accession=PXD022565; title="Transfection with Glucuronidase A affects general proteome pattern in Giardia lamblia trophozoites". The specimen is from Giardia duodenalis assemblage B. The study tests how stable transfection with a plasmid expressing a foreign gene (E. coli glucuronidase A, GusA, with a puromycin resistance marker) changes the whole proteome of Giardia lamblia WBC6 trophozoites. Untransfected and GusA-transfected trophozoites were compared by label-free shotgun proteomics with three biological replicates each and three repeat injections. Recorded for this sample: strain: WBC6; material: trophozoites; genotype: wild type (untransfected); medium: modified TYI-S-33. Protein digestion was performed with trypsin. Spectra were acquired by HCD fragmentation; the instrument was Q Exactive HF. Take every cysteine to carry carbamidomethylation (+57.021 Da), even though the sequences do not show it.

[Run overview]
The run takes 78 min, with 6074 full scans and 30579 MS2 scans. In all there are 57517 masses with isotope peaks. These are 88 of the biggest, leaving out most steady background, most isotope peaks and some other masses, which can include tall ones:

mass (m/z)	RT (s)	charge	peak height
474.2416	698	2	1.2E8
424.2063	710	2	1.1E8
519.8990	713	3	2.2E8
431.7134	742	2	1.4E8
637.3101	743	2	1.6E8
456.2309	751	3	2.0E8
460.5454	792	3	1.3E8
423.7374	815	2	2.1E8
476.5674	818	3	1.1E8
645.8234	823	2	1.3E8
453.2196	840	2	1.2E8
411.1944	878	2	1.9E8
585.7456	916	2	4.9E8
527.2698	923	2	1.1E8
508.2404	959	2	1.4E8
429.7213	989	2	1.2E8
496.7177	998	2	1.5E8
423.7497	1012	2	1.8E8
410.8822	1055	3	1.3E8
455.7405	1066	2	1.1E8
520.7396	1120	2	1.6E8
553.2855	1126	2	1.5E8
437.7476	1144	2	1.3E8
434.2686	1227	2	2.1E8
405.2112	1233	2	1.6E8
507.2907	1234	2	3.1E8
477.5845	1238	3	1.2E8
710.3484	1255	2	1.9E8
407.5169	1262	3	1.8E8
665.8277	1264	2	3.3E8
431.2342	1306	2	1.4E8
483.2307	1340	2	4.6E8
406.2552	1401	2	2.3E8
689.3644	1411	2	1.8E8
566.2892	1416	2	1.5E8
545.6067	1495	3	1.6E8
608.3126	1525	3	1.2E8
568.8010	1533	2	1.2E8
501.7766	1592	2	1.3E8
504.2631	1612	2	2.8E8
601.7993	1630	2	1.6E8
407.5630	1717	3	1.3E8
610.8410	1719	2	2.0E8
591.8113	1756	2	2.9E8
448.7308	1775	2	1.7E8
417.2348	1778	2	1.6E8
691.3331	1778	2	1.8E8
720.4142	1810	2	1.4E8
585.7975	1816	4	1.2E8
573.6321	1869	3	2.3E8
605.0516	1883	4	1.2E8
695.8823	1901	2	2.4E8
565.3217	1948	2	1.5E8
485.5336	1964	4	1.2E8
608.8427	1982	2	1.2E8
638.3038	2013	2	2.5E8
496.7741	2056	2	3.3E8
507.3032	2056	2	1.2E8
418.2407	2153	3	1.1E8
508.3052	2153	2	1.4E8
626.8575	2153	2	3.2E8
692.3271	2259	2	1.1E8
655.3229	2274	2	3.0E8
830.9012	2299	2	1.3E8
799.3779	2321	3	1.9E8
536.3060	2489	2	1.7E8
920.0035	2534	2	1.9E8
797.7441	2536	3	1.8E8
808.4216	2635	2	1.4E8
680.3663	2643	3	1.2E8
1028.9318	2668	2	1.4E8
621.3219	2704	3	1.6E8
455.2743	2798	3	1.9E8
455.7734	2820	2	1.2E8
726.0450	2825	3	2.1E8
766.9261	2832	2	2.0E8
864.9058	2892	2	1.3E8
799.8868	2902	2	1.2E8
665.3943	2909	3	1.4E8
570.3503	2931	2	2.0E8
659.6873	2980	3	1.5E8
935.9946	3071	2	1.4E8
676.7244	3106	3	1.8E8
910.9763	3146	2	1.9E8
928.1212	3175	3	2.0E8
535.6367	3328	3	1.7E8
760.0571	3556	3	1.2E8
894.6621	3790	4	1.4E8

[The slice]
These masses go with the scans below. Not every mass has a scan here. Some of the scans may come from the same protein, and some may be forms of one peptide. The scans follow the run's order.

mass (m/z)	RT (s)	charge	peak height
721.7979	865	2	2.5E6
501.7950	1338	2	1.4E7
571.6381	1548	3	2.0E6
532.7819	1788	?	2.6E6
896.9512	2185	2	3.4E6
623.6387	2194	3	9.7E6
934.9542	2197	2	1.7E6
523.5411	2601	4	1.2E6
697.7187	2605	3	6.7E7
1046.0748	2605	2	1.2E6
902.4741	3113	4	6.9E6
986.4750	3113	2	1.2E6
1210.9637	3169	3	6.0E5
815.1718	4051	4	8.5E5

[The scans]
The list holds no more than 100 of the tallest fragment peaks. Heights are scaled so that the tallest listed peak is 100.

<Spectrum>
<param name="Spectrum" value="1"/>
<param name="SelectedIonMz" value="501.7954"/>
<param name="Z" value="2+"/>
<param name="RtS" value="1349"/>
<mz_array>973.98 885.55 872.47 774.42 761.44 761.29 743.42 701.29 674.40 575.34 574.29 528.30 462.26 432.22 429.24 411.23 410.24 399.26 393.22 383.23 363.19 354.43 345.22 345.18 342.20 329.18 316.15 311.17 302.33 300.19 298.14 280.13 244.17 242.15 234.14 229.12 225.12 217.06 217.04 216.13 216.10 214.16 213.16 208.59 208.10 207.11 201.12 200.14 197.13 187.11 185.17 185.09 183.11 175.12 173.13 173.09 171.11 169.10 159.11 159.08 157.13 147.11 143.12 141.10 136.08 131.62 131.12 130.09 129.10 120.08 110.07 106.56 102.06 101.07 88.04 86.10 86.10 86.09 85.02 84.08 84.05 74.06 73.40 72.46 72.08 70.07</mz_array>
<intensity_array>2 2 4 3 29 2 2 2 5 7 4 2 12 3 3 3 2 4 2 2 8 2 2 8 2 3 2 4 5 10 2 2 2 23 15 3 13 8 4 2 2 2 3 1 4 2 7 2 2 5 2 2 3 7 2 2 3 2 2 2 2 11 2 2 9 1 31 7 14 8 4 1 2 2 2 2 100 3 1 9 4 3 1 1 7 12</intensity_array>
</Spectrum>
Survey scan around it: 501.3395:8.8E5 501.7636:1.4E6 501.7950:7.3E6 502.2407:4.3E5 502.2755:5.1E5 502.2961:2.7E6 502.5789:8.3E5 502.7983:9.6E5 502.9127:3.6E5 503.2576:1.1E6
Call: LQSVIVESK
Confidence: 99%
Peak annotations: 147.11 is y1, 234.14 is y2, 363.19 is y3, 462.26 is y4, 575.34 is y5, 674.40 is y6, 761.44 is y7, 242.15 is b2, 329.18 is b3, 129.10 is y1-H2O, 130.09 is y1-NH3, 216.13 is y2-H2O, 345.18 is y3-H2O, 743.42 is y7-H2O, 872.47 is y8-NH3, 225.12 is b2-NH3, 311.17 is b3-H2O, 410.24 is b4-H2O, 411.23 is b4-NH3, 214.16 is a2, 159.11 is internal SV-CO, 169.10 is internal SV-H2O, 185.17 is internal VI-CO, 187.11 is internal SV, 201.12 is internal VE-CO, 213.16 is internal VI, 216.10 is internal QS, 229.12 is internal VE, 298.14 is internal VES-H2O, 300.19 is internal SVI, 316.15 is internal VES, 342.20 is internal IVE, 399.26 is internal SVIV, 429.24 is internal IVES, 72.08 is V immonium, 84.05 is E-H2O immonium, 84.08 is K-NH3 immonium, 86.10 is L/I immonium, 101.07 is Q immonium, 102.06 is E immonium

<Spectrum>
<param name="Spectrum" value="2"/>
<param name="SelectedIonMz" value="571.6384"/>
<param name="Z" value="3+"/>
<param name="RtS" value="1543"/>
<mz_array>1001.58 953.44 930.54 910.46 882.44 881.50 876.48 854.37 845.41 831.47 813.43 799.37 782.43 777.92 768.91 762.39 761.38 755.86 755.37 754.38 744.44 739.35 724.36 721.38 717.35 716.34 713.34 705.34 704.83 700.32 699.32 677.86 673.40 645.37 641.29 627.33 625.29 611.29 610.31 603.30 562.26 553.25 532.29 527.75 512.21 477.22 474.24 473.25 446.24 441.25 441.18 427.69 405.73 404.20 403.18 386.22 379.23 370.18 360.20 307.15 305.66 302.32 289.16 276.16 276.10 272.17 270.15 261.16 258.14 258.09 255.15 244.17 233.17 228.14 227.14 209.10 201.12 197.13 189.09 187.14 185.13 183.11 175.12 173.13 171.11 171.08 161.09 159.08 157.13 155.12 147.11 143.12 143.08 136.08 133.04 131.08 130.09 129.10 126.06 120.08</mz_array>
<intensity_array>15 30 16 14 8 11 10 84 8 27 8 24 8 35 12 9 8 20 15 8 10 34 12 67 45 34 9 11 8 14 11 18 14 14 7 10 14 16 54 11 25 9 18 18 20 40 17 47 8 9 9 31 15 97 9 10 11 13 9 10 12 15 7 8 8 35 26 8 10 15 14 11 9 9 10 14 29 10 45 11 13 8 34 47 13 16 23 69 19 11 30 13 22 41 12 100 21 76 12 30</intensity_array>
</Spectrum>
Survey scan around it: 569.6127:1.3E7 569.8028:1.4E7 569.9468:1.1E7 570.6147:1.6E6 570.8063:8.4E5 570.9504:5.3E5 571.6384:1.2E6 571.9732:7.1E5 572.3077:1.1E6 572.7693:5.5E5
Call: SALSTDHAVSVLKPCK
Confidence: 99%
Peak annotations: 147.11 is y1, 307.15 is y2, 404.20 is y3, 532.29 is y4, 645.37 is y5, 744.44 is y6, 831.47 is y7, 930.54 is y8, 1001.58 is y9, 627.33 is y11++, 677.86 is y12++, 721.38 is y13++, 777.92 is y14++, 813.43 is y15++, 159.08 is b2, 882.44 is b9, 129.10 is y1-H2O, 130.09 is y1-NH3, 768.91 is y14-H2O++, 131.08 is a2, 244.17 is a3, 258.14 is internal AVS, 133.04 is C(cam) immonium

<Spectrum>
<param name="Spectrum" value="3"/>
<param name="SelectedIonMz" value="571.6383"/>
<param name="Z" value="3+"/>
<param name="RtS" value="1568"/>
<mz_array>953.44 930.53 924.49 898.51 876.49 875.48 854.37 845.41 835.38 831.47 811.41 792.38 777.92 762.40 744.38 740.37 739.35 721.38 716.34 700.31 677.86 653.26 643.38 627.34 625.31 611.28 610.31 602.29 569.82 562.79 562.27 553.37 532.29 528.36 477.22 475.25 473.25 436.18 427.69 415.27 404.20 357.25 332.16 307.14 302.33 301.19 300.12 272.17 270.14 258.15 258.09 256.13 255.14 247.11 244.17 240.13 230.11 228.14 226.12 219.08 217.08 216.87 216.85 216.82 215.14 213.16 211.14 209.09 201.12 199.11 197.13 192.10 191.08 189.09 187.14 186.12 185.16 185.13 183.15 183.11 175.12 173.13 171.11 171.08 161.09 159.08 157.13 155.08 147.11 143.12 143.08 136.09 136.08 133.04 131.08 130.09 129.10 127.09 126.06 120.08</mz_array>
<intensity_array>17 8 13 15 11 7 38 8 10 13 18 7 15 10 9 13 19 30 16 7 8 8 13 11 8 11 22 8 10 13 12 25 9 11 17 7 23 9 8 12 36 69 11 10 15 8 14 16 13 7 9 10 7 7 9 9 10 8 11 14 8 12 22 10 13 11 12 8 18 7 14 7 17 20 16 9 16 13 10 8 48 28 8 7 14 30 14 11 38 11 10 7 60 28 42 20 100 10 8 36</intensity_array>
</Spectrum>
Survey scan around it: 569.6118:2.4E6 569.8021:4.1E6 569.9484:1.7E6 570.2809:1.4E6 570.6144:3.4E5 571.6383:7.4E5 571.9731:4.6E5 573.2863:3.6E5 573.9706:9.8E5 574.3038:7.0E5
The same precursor as scan 2 and at about the same time. Recurring here: scan 2's y2, y3, y4, y7, y11++, y12++, y13++ and y14++.
Call: SALSTDHAVSVLKPCK
Confidence: 99%
Peak annotations: 147.11 is y1, 307.14 is y2, 404.20 is y3, 532.29 is y4, 831.47 is y7, 569.82 is y10++, 627.34 is y11++, 677.86 is y12++, 721.38 is y13++, 777.92 is y14++, 159.08 is b2, 129.10 is y1-H2O, 130.09 is y1-NH3, 131.08 is a2, 244.17 is a3, 133.04 is C(cam) immonium

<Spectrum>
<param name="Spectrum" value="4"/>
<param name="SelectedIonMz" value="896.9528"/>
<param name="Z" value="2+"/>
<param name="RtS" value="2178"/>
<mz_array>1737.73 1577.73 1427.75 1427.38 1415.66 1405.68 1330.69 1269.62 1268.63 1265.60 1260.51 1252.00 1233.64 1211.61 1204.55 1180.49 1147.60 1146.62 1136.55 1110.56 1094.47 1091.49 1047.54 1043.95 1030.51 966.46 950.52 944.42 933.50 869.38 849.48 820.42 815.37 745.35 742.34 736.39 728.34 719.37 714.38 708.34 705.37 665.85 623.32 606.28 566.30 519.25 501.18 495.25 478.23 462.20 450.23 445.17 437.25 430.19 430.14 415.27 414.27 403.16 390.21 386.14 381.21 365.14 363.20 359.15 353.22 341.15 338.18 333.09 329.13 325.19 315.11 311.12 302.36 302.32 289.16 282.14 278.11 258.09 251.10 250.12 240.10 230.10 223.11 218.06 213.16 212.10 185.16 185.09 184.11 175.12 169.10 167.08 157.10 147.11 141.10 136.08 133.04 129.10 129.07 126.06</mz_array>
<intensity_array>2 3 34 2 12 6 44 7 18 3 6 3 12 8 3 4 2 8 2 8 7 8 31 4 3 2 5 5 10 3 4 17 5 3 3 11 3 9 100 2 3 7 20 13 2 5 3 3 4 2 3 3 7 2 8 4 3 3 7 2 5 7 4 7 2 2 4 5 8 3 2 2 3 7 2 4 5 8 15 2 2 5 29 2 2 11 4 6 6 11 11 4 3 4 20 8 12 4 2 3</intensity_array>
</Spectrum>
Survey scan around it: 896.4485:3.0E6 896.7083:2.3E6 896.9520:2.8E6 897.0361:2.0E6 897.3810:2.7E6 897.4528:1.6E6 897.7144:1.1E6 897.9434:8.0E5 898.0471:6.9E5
Call: SYNPPSVNLTLSETNR picked at isotope +1
Confidence: 99%
Peak annotations: 175.12 is y1, 289.16 is y2, 390.21 is y3, 519.25 is y4, 606.28 is y5, 719.37 is y6, 820.42 is y7, 933.50 is y8, 1047.54 is y9, 1146.62 is y10, 1233.64 is y11, 1330.69 is y12, 665.85 is y12++, 1427.75 is y13, 714.38 is y13++, 251.10 is b2, 365.14 is b3, 462.20 is b4, 745.35 is b7, 1030.51 is y9-NH3, 705.37 is y13-H2O++, 445.17 is b4-NH3, 728.34 is b7-NH3, 223.11 is a2, 157.10 is internal PS-CO, 167.08 is internal PS-H2O, 184.11 is internal NP-CO, 185.09 is internal PS, 212.10 is internal NP, 250.12 is internal YN-CO, 278.11 is internal YN, 282.14 is internal PPS, 381.21 is internal PPSV, 495.25 is internal PPSVN, 136.08 is Y immonium

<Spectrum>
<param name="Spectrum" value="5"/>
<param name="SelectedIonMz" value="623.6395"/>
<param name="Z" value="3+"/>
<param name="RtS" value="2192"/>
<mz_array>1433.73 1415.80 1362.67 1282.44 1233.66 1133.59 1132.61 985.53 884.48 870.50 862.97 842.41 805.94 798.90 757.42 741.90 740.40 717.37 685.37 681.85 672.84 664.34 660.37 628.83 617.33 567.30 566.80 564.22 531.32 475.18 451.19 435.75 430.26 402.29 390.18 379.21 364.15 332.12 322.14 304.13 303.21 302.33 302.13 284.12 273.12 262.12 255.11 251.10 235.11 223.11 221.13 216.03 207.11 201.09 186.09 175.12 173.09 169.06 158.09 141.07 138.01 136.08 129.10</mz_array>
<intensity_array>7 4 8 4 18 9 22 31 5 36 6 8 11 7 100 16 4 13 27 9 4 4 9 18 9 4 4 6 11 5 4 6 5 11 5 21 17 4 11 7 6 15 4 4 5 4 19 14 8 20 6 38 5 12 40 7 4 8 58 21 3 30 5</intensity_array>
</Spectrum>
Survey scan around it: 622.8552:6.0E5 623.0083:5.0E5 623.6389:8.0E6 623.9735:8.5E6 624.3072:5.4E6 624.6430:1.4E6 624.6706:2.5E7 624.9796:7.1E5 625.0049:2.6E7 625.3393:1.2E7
Call: NASYAETFDLPEEVRK
Confidence: 99%
Peak annotations: 303.21 is y2, 402.29 is y3, 531.32 is y4, 660.37 is y5, 757.42 is y6, 379.21 is y6++, 870.50 is y7, 435.75 is y7++, 985.53 is y8, 1132.61 is y9, 566.80 is y9++, 1233.66 is y10, 617.33 is y10++, 1362.67 is y11, 681.85 is y11++, 1433.73 is y12, 717.37 is y12++, 798.90 is y13++, 842.41 is y14++, 186.09 is b2, 273.12 is b3, 129.10 is y1-H2O, 740.40 is y6-NH3, 672.84 is y11-H2O++, 169.06 is b2-NH3, 255.11 is b3-H2O, 158.09 is a2, 173.09 is internal AE-CO, 201.09 is internal AE, 207.11 is internal YA-CO, 223.11 is internal SY-CO, 235.11 is internal YA, 251.10 is internal SY, 284.12 is internal AET-H2O, 302.13 is internal AET, 304.13 is internal ASY-H2O, 322.14 is internal ASY, 364.15 is internal YAE, 451.19 is internal SYAE, 136.08 is Y immonium, 567.30 is y9++ 13C

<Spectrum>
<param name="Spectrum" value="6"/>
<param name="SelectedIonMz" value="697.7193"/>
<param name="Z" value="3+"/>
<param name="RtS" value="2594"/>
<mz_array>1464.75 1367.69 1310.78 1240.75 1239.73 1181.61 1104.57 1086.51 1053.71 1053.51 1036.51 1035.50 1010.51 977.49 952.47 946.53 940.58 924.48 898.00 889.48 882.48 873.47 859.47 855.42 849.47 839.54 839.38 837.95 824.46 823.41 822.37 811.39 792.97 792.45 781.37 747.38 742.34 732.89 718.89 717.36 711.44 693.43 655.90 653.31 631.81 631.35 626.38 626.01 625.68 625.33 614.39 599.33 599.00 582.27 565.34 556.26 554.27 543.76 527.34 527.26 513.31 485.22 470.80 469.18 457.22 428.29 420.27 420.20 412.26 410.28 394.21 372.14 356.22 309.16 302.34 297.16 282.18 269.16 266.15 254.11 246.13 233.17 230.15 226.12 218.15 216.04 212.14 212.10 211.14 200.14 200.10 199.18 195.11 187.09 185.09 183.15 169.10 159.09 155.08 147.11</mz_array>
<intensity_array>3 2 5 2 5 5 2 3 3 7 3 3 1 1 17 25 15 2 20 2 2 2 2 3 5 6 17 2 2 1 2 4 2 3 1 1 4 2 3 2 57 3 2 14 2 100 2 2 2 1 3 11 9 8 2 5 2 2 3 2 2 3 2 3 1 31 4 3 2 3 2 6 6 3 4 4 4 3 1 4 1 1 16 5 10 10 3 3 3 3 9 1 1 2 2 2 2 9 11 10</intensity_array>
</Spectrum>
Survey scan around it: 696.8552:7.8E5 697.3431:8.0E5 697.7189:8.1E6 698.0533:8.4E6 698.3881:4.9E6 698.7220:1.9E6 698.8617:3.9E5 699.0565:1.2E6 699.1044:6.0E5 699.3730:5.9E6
Call: AGAPPNCIAWITKPSVPLAK
Confidence: 99%
Peak annotations: 147.11 is y1, 218.15 is y2, 428.29 is y4, 614.39 is y6, 711.44 is y7, 356.22 is y7++, 839.54 is y8, 420.27 is y8++, 940.58 is y9, 470.80 is y9++, 1310.78 is y12, 655.90 is y12++, 792.45 is y14++, 849.47 is y15++, 898.00 is y16++, 946.53 is y17++, 631.35 is y17+++, 200.10 is b3, 297.16 is b4, 394.21 is b5, 781.37 is b8, 200.14 is y2-H2O, 410.28 is y4-H2O, 693.43 is y7-H2O, 889.48 is y16-NH3++, 269.16 is a4, 226.12 is internal GAP, 266.15 is internal APP, 282.18 is internal PLA, 309.16 is internal PPN, 372.14 is internal PNC, 412.26 is internal KPSV, 469.18 is internal PPNC, 485.22 is internal PNCI, 556.26 is internal PNCIA, 565.34 is internal PSVPLA, 582.27 is internal PPNCI, 653.31 is internal PPNCIA, 742.34 is internal PNCIAW, 159.09 is W immonium

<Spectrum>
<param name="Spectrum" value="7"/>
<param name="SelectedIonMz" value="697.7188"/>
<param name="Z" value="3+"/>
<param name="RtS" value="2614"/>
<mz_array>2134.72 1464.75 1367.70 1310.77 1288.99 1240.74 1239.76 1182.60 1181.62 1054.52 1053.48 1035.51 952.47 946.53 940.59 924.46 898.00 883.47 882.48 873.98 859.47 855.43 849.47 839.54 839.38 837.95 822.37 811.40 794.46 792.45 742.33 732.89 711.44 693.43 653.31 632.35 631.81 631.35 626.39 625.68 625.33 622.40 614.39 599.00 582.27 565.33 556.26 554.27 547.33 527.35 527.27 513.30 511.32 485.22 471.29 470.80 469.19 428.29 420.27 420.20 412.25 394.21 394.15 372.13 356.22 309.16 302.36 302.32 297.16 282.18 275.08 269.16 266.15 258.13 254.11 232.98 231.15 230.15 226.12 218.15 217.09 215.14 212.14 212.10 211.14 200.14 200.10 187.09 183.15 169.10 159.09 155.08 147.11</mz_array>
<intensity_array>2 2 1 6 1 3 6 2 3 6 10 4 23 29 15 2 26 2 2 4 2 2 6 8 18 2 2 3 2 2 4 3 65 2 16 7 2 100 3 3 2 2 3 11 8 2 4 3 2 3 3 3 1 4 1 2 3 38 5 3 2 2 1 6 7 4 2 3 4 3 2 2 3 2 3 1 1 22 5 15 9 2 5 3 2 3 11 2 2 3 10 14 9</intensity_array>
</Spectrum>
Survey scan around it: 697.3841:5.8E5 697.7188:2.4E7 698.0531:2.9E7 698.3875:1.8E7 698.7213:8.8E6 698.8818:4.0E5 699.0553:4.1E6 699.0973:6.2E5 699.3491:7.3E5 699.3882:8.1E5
Same precursor as scan 6 and at about the same time. Shared peaks include that scan's y9, y9++, y12, y14++, y15++, y16++, y17++ and y17+++.
Call: AGAPPNCIAWITKPSVPLAK
Confidence: 99%
Peak annotations: 147.11 is y1, 218.15 is y2, 428.29 is y4, 527.35 is y5, 614.39 is y6, 711.44 is y7, 356.22 is y7++, 839.54 is y8, 420.27 is y8++, 940.59 is y9, 470.80 is y9++, 1239.76 is y11, 1310.77 is y12, 792.45 is y14++, 849.47 is y15++, 898.00 is y16++, 946.53 is y17++, 631.35 is y17+++, 200.10 is b3, 297.16 is b4, 394.21 is b5, 200.14 is y2-H2O, 693.43 is y7-H2O, 269.16 is a4, 169.10 is internal AP, 183.15 is internal PL-CO, 211.14 is internal PL, 212.10 is internal PN, 212.14 is internal TK-H2O, 215.14 is internal IT, 226.12 is internal GAP, 230.15 is internal TK, 258.13 is internal AW, 266.15 is internal APP, 275.08 is internal NC, 282.18 is internal PLA, 309.16 is internal PPN, 372.13 is internal PNC, 412.25 is internal KPSV, 469.19 is internal PPNC, 485.22 is internal PNCI, 556.26 is internal PNCIA, 565.33 is internal PSVPLA, 582.27 is internal PPNCI, 653.31 is internal PPNCIA, 742.33 is internal PNCIAW, 159.09 is W immonium, 231.15 is internal TK 13C

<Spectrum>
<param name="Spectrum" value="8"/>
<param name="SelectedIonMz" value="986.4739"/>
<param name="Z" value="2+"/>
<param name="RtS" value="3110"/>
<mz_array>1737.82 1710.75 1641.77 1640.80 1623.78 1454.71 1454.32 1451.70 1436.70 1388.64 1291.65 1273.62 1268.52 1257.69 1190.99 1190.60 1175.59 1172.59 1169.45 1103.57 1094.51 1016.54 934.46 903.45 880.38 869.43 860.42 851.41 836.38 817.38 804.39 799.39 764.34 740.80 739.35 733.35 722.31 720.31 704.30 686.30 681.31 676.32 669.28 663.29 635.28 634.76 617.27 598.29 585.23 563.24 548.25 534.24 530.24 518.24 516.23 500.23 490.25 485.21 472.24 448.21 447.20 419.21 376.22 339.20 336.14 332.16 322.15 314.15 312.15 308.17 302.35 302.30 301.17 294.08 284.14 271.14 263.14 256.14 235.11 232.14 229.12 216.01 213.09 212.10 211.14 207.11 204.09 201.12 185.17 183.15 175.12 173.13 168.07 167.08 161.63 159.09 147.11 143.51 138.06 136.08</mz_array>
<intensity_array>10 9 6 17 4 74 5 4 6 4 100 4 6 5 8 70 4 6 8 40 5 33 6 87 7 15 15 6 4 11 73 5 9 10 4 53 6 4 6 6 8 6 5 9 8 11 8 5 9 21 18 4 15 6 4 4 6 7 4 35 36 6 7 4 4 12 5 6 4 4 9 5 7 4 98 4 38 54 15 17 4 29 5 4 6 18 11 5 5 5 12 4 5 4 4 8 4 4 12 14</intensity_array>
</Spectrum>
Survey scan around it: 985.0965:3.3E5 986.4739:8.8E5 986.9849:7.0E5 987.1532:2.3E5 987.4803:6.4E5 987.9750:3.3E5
Call: SFPWYTSSIVAGIDSEGR
Confidence: 99%
Peak annotations: 175.12 is y1, 232.14 is y2, 448.21 is y4, 563.24 is y5, 676.32 is y6, 733.35 is y7, 804.39 is y8, 903.45 is y9, 1016.54 is y10, 1103.57 is y11, 1190.60 is y12, 1291.65 is y13, 1454.71 is y14, 1640.80 is y15, 869.43 is y16++, 235.11 is b2, 332.16 is b3, 518.24 is b4, 681.31 is b5, 1172.59 is y12-H2O, 1436.70 is y14-H2O, 1623.78 is y15-NH3, 860.42 is y16-H2O++, 314.15 is b3-H2O, 500.23 is b4-H2O, 663.29 is b5-H2O, 764.34 is b6-H2O, 207.11 is a2, 490.25 is a4, 173.13 is internal SI-CO, 201.12 is internal SI, 229.12 is internal ID, 256.14 is internal PW-CO, 284.14 is internal PW, 447.20 is internal PWY, 548.25 is internal PWYT, 635.28 is internal PWYTS, 722.31 is internal PWYTSS, 136.08 is Y immonium, 159.09 is W immonium

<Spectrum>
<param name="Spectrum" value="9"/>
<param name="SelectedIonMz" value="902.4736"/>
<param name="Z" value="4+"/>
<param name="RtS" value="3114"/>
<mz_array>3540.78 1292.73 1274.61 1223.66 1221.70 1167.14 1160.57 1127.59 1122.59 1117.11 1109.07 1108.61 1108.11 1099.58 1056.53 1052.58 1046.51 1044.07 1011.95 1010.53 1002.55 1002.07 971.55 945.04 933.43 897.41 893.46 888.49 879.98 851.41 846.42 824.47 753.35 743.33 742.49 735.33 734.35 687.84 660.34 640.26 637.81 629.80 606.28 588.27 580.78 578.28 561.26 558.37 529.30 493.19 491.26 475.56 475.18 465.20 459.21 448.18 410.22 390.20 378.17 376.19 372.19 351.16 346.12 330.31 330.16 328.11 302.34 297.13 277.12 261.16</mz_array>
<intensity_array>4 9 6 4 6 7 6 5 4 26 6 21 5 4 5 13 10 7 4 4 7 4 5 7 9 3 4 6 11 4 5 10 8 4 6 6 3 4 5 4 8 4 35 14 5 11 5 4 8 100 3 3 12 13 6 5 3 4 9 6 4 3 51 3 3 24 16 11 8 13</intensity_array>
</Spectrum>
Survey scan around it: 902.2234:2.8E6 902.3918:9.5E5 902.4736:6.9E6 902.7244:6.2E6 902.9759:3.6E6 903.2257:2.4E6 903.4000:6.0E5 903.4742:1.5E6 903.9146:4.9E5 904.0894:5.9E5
Call: KSLAEMGDTLNNVETNLQNQIAIHNDAIAALRK picked at isotope +1
Confidence: 90%
Peak annotations: 558.37 is y5, 742.49 is y7, 971.55 is y9, 1108.61 is y10, 1221.70 is y11, 1292.73 is y12, 824.47 is y15++, 888.49 is y16++, 945.04 is y17++, 1002.07 is y18++, 1052.58 is y19++, 1117.11 is y20++, 1223.66 is y22++, 529.30 is b5, 660.34 is b6, 933.43 is b9, 1046.51 is b10, 1160.57 is b11, 580.78 is b11++, 1274.61 is b12, 637.81 is b12++, 879.98 is y16-NH3++, 1044.07 is y19-NH3++, 1108.11 is y20-H2O++, 743.33 is b14-NH3++, 330.16 is internal DTL

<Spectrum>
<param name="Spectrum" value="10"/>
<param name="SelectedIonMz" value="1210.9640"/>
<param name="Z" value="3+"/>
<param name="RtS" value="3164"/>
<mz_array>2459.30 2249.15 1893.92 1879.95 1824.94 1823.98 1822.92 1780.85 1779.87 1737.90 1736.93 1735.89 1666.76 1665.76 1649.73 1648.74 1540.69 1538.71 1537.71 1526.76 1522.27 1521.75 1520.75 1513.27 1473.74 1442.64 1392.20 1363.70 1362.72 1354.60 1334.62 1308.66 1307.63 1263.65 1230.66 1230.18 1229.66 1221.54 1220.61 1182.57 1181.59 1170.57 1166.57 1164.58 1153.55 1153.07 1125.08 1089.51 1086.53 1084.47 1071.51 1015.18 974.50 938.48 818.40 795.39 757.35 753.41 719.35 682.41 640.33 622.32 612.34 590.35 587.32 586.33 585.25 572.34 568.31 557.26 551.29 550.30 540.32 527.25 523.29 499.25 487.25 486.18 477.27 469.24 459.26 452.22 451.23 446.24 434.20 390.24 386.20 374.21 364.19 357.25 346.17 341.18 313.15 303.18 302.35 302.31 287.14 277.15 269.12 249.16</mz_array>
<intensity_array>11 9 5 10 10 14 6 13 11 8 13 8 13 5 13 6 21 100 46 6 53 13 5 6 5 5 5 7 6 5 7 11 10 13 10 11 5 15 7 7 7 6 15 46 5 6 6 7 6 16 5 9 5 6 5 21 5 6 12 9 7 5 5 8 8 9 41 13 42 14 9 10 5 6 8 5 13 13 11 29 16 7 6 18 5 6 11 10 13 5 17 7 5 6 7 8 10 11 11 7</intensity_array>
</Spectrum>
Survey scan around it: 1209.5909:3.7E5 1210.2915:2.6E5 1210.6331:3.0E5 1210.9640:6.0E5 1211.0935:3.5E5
Call: TVGTQVPPCMVPLPN(+0.98)TISPIYVVPEHQVQPMAK picked at isotope +2
Confidence: 90%
Peak annotations: 446.24 is y4, 938.48 is y8, 1164.58 is y10, 1263.65 is y11, 1362.72 is y12, 1735.89 is y15, 1822.92 is y16, 2249.15 is y20, 1125.08 is y20++, 2459.30 is y22, 1230.18 is y22++, 1473.74 is y26++, 1522.27 is y27++, 487.25 is b5, 586.33 is b6, 1071.51 is b10, 1170.57 is b11, 1893.92 is b18, 1513.27 is y27-H2O++, 341.18 is b4-H2O, 469.24 is b5-H2O, 568.31 is b6-H2O, 1153.55 is b11-NH3, 1363.70 is b13-NH3, 269.12 is internal GTQ-H2O, 287.14 is internal GTQ, 386.20 is internal VGTQ, 459.26 is internal YVVP, 486.18 is internal PPCM, 572.34 is internal PIYVV, 585.25 is internal PPCMV, 719.35 is internal PEHQVQ

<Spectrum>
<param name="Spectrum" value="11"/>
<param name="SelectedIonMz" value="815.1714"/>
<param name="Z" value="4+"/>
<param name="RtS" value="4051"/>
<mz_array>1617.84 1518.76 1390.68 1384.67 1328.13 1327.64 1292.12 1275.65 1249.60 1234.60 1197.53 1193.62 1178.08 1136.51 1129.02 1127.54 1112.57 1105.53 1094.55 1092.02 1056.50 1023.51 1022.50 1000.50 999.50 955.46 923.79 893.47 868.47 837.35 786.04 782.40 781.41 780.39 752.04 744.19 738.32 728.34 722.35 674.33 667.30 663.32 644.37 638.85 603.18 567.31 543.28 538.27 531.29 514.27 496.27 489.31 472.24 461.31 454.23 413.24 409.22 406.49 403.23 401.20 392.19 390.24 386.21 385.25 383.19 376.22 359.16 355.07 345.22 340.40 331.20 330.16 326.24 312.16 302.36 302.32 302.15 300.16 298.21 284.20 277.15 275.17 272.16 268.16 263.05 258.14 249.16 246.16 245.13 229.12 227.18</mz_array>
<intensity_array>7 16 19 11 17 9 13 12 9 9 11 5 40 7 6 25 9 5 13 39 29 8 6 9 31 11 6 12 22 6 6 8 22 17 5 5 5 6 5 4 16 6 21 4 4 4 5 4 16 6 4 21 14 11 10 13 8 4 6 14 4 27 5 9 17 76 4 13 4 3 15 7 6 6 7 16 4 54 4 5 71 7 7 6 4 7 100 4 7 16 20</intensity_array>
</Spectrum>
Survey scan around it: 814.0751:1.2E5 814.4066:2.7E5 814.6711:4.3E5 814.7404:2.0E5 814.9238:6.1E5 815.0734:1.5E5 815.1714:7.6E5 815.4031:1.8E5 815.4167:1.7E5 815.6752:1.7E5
Call: VLYILADITAASDEYVKDYIMSHLQQQK picked at isotope +2
Confidence: 99%
Peak annotations: 275.17 is y2, 403.23 is y3, 531.29 is y4, 644.37 is y5, 868.47 is y7, 999.50 is y8, 1112.57 is y9, 1275.65 is y10, 1390.68 is y11, 1518.76 is y12, 1617.84 is y13, 955.46 is y15++, 1056.50 is y17++, 1092.02 is y18++, 728.34 is y18+++, 1127.54 is y19++, 752.04 is y19+++, 1178.08 is y20++, 1234.60 is y21++, 1292.12 is y22++, 1327.64 is y23++, 376.22 is b3, 489.31 is b4, 258.14 is y2-NH3, 386.21 is y3-NH3, 514.27 is y4-NH3, 461.31 is a4, 298.21 is internal ILA, 300.16 is internal LAD, 312.16 is internal DIT-H2O, 330.16 is internal DIT, 390.24 is internal LYI, 401.20 is internal ADIT, 413.24 is internal ILAD

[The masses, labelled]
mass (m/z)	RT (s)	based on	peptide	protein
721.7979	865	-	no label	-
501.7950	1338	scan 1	LQSVIVESK	-
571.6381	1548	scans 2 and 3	SALSTDHAVSVLKPCK	-
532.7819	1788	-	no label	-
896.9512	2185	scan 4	SYNPPSVNLTLSETNR picked at isotope +1	-
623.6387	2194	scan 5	NASYAETFDLPEEVRK	-
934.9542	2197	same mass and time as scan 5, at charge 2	NASYAETFDLPEEVRK	-
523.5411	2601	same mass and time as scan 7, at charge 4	AGAPPNCIAWITKPSVPLAK	-
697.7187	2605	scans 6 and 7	AGAPPNCIAWITKPSVPLAK	-
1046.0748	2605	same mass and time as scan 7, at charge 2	AGAPPNCIAWITKPSVPLAK	-
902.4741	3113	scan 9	KSLAEMGDTLNNVETNLQNQIAIHNDAIAALRK picked at isotope +1	Beta-giardin (A0A132NR71)
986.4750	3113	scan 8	SFPWYTSSIVAGIDSEGR	-
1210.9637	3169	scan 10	TVGTQVPPCMVPLPN(+0.98)TISPIYVVPEHQVQPMAK picked at isotope +2	-
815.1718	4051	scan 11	VLYILADITAASDEYVKDYIMSHLQQQK picked at isotope +2	-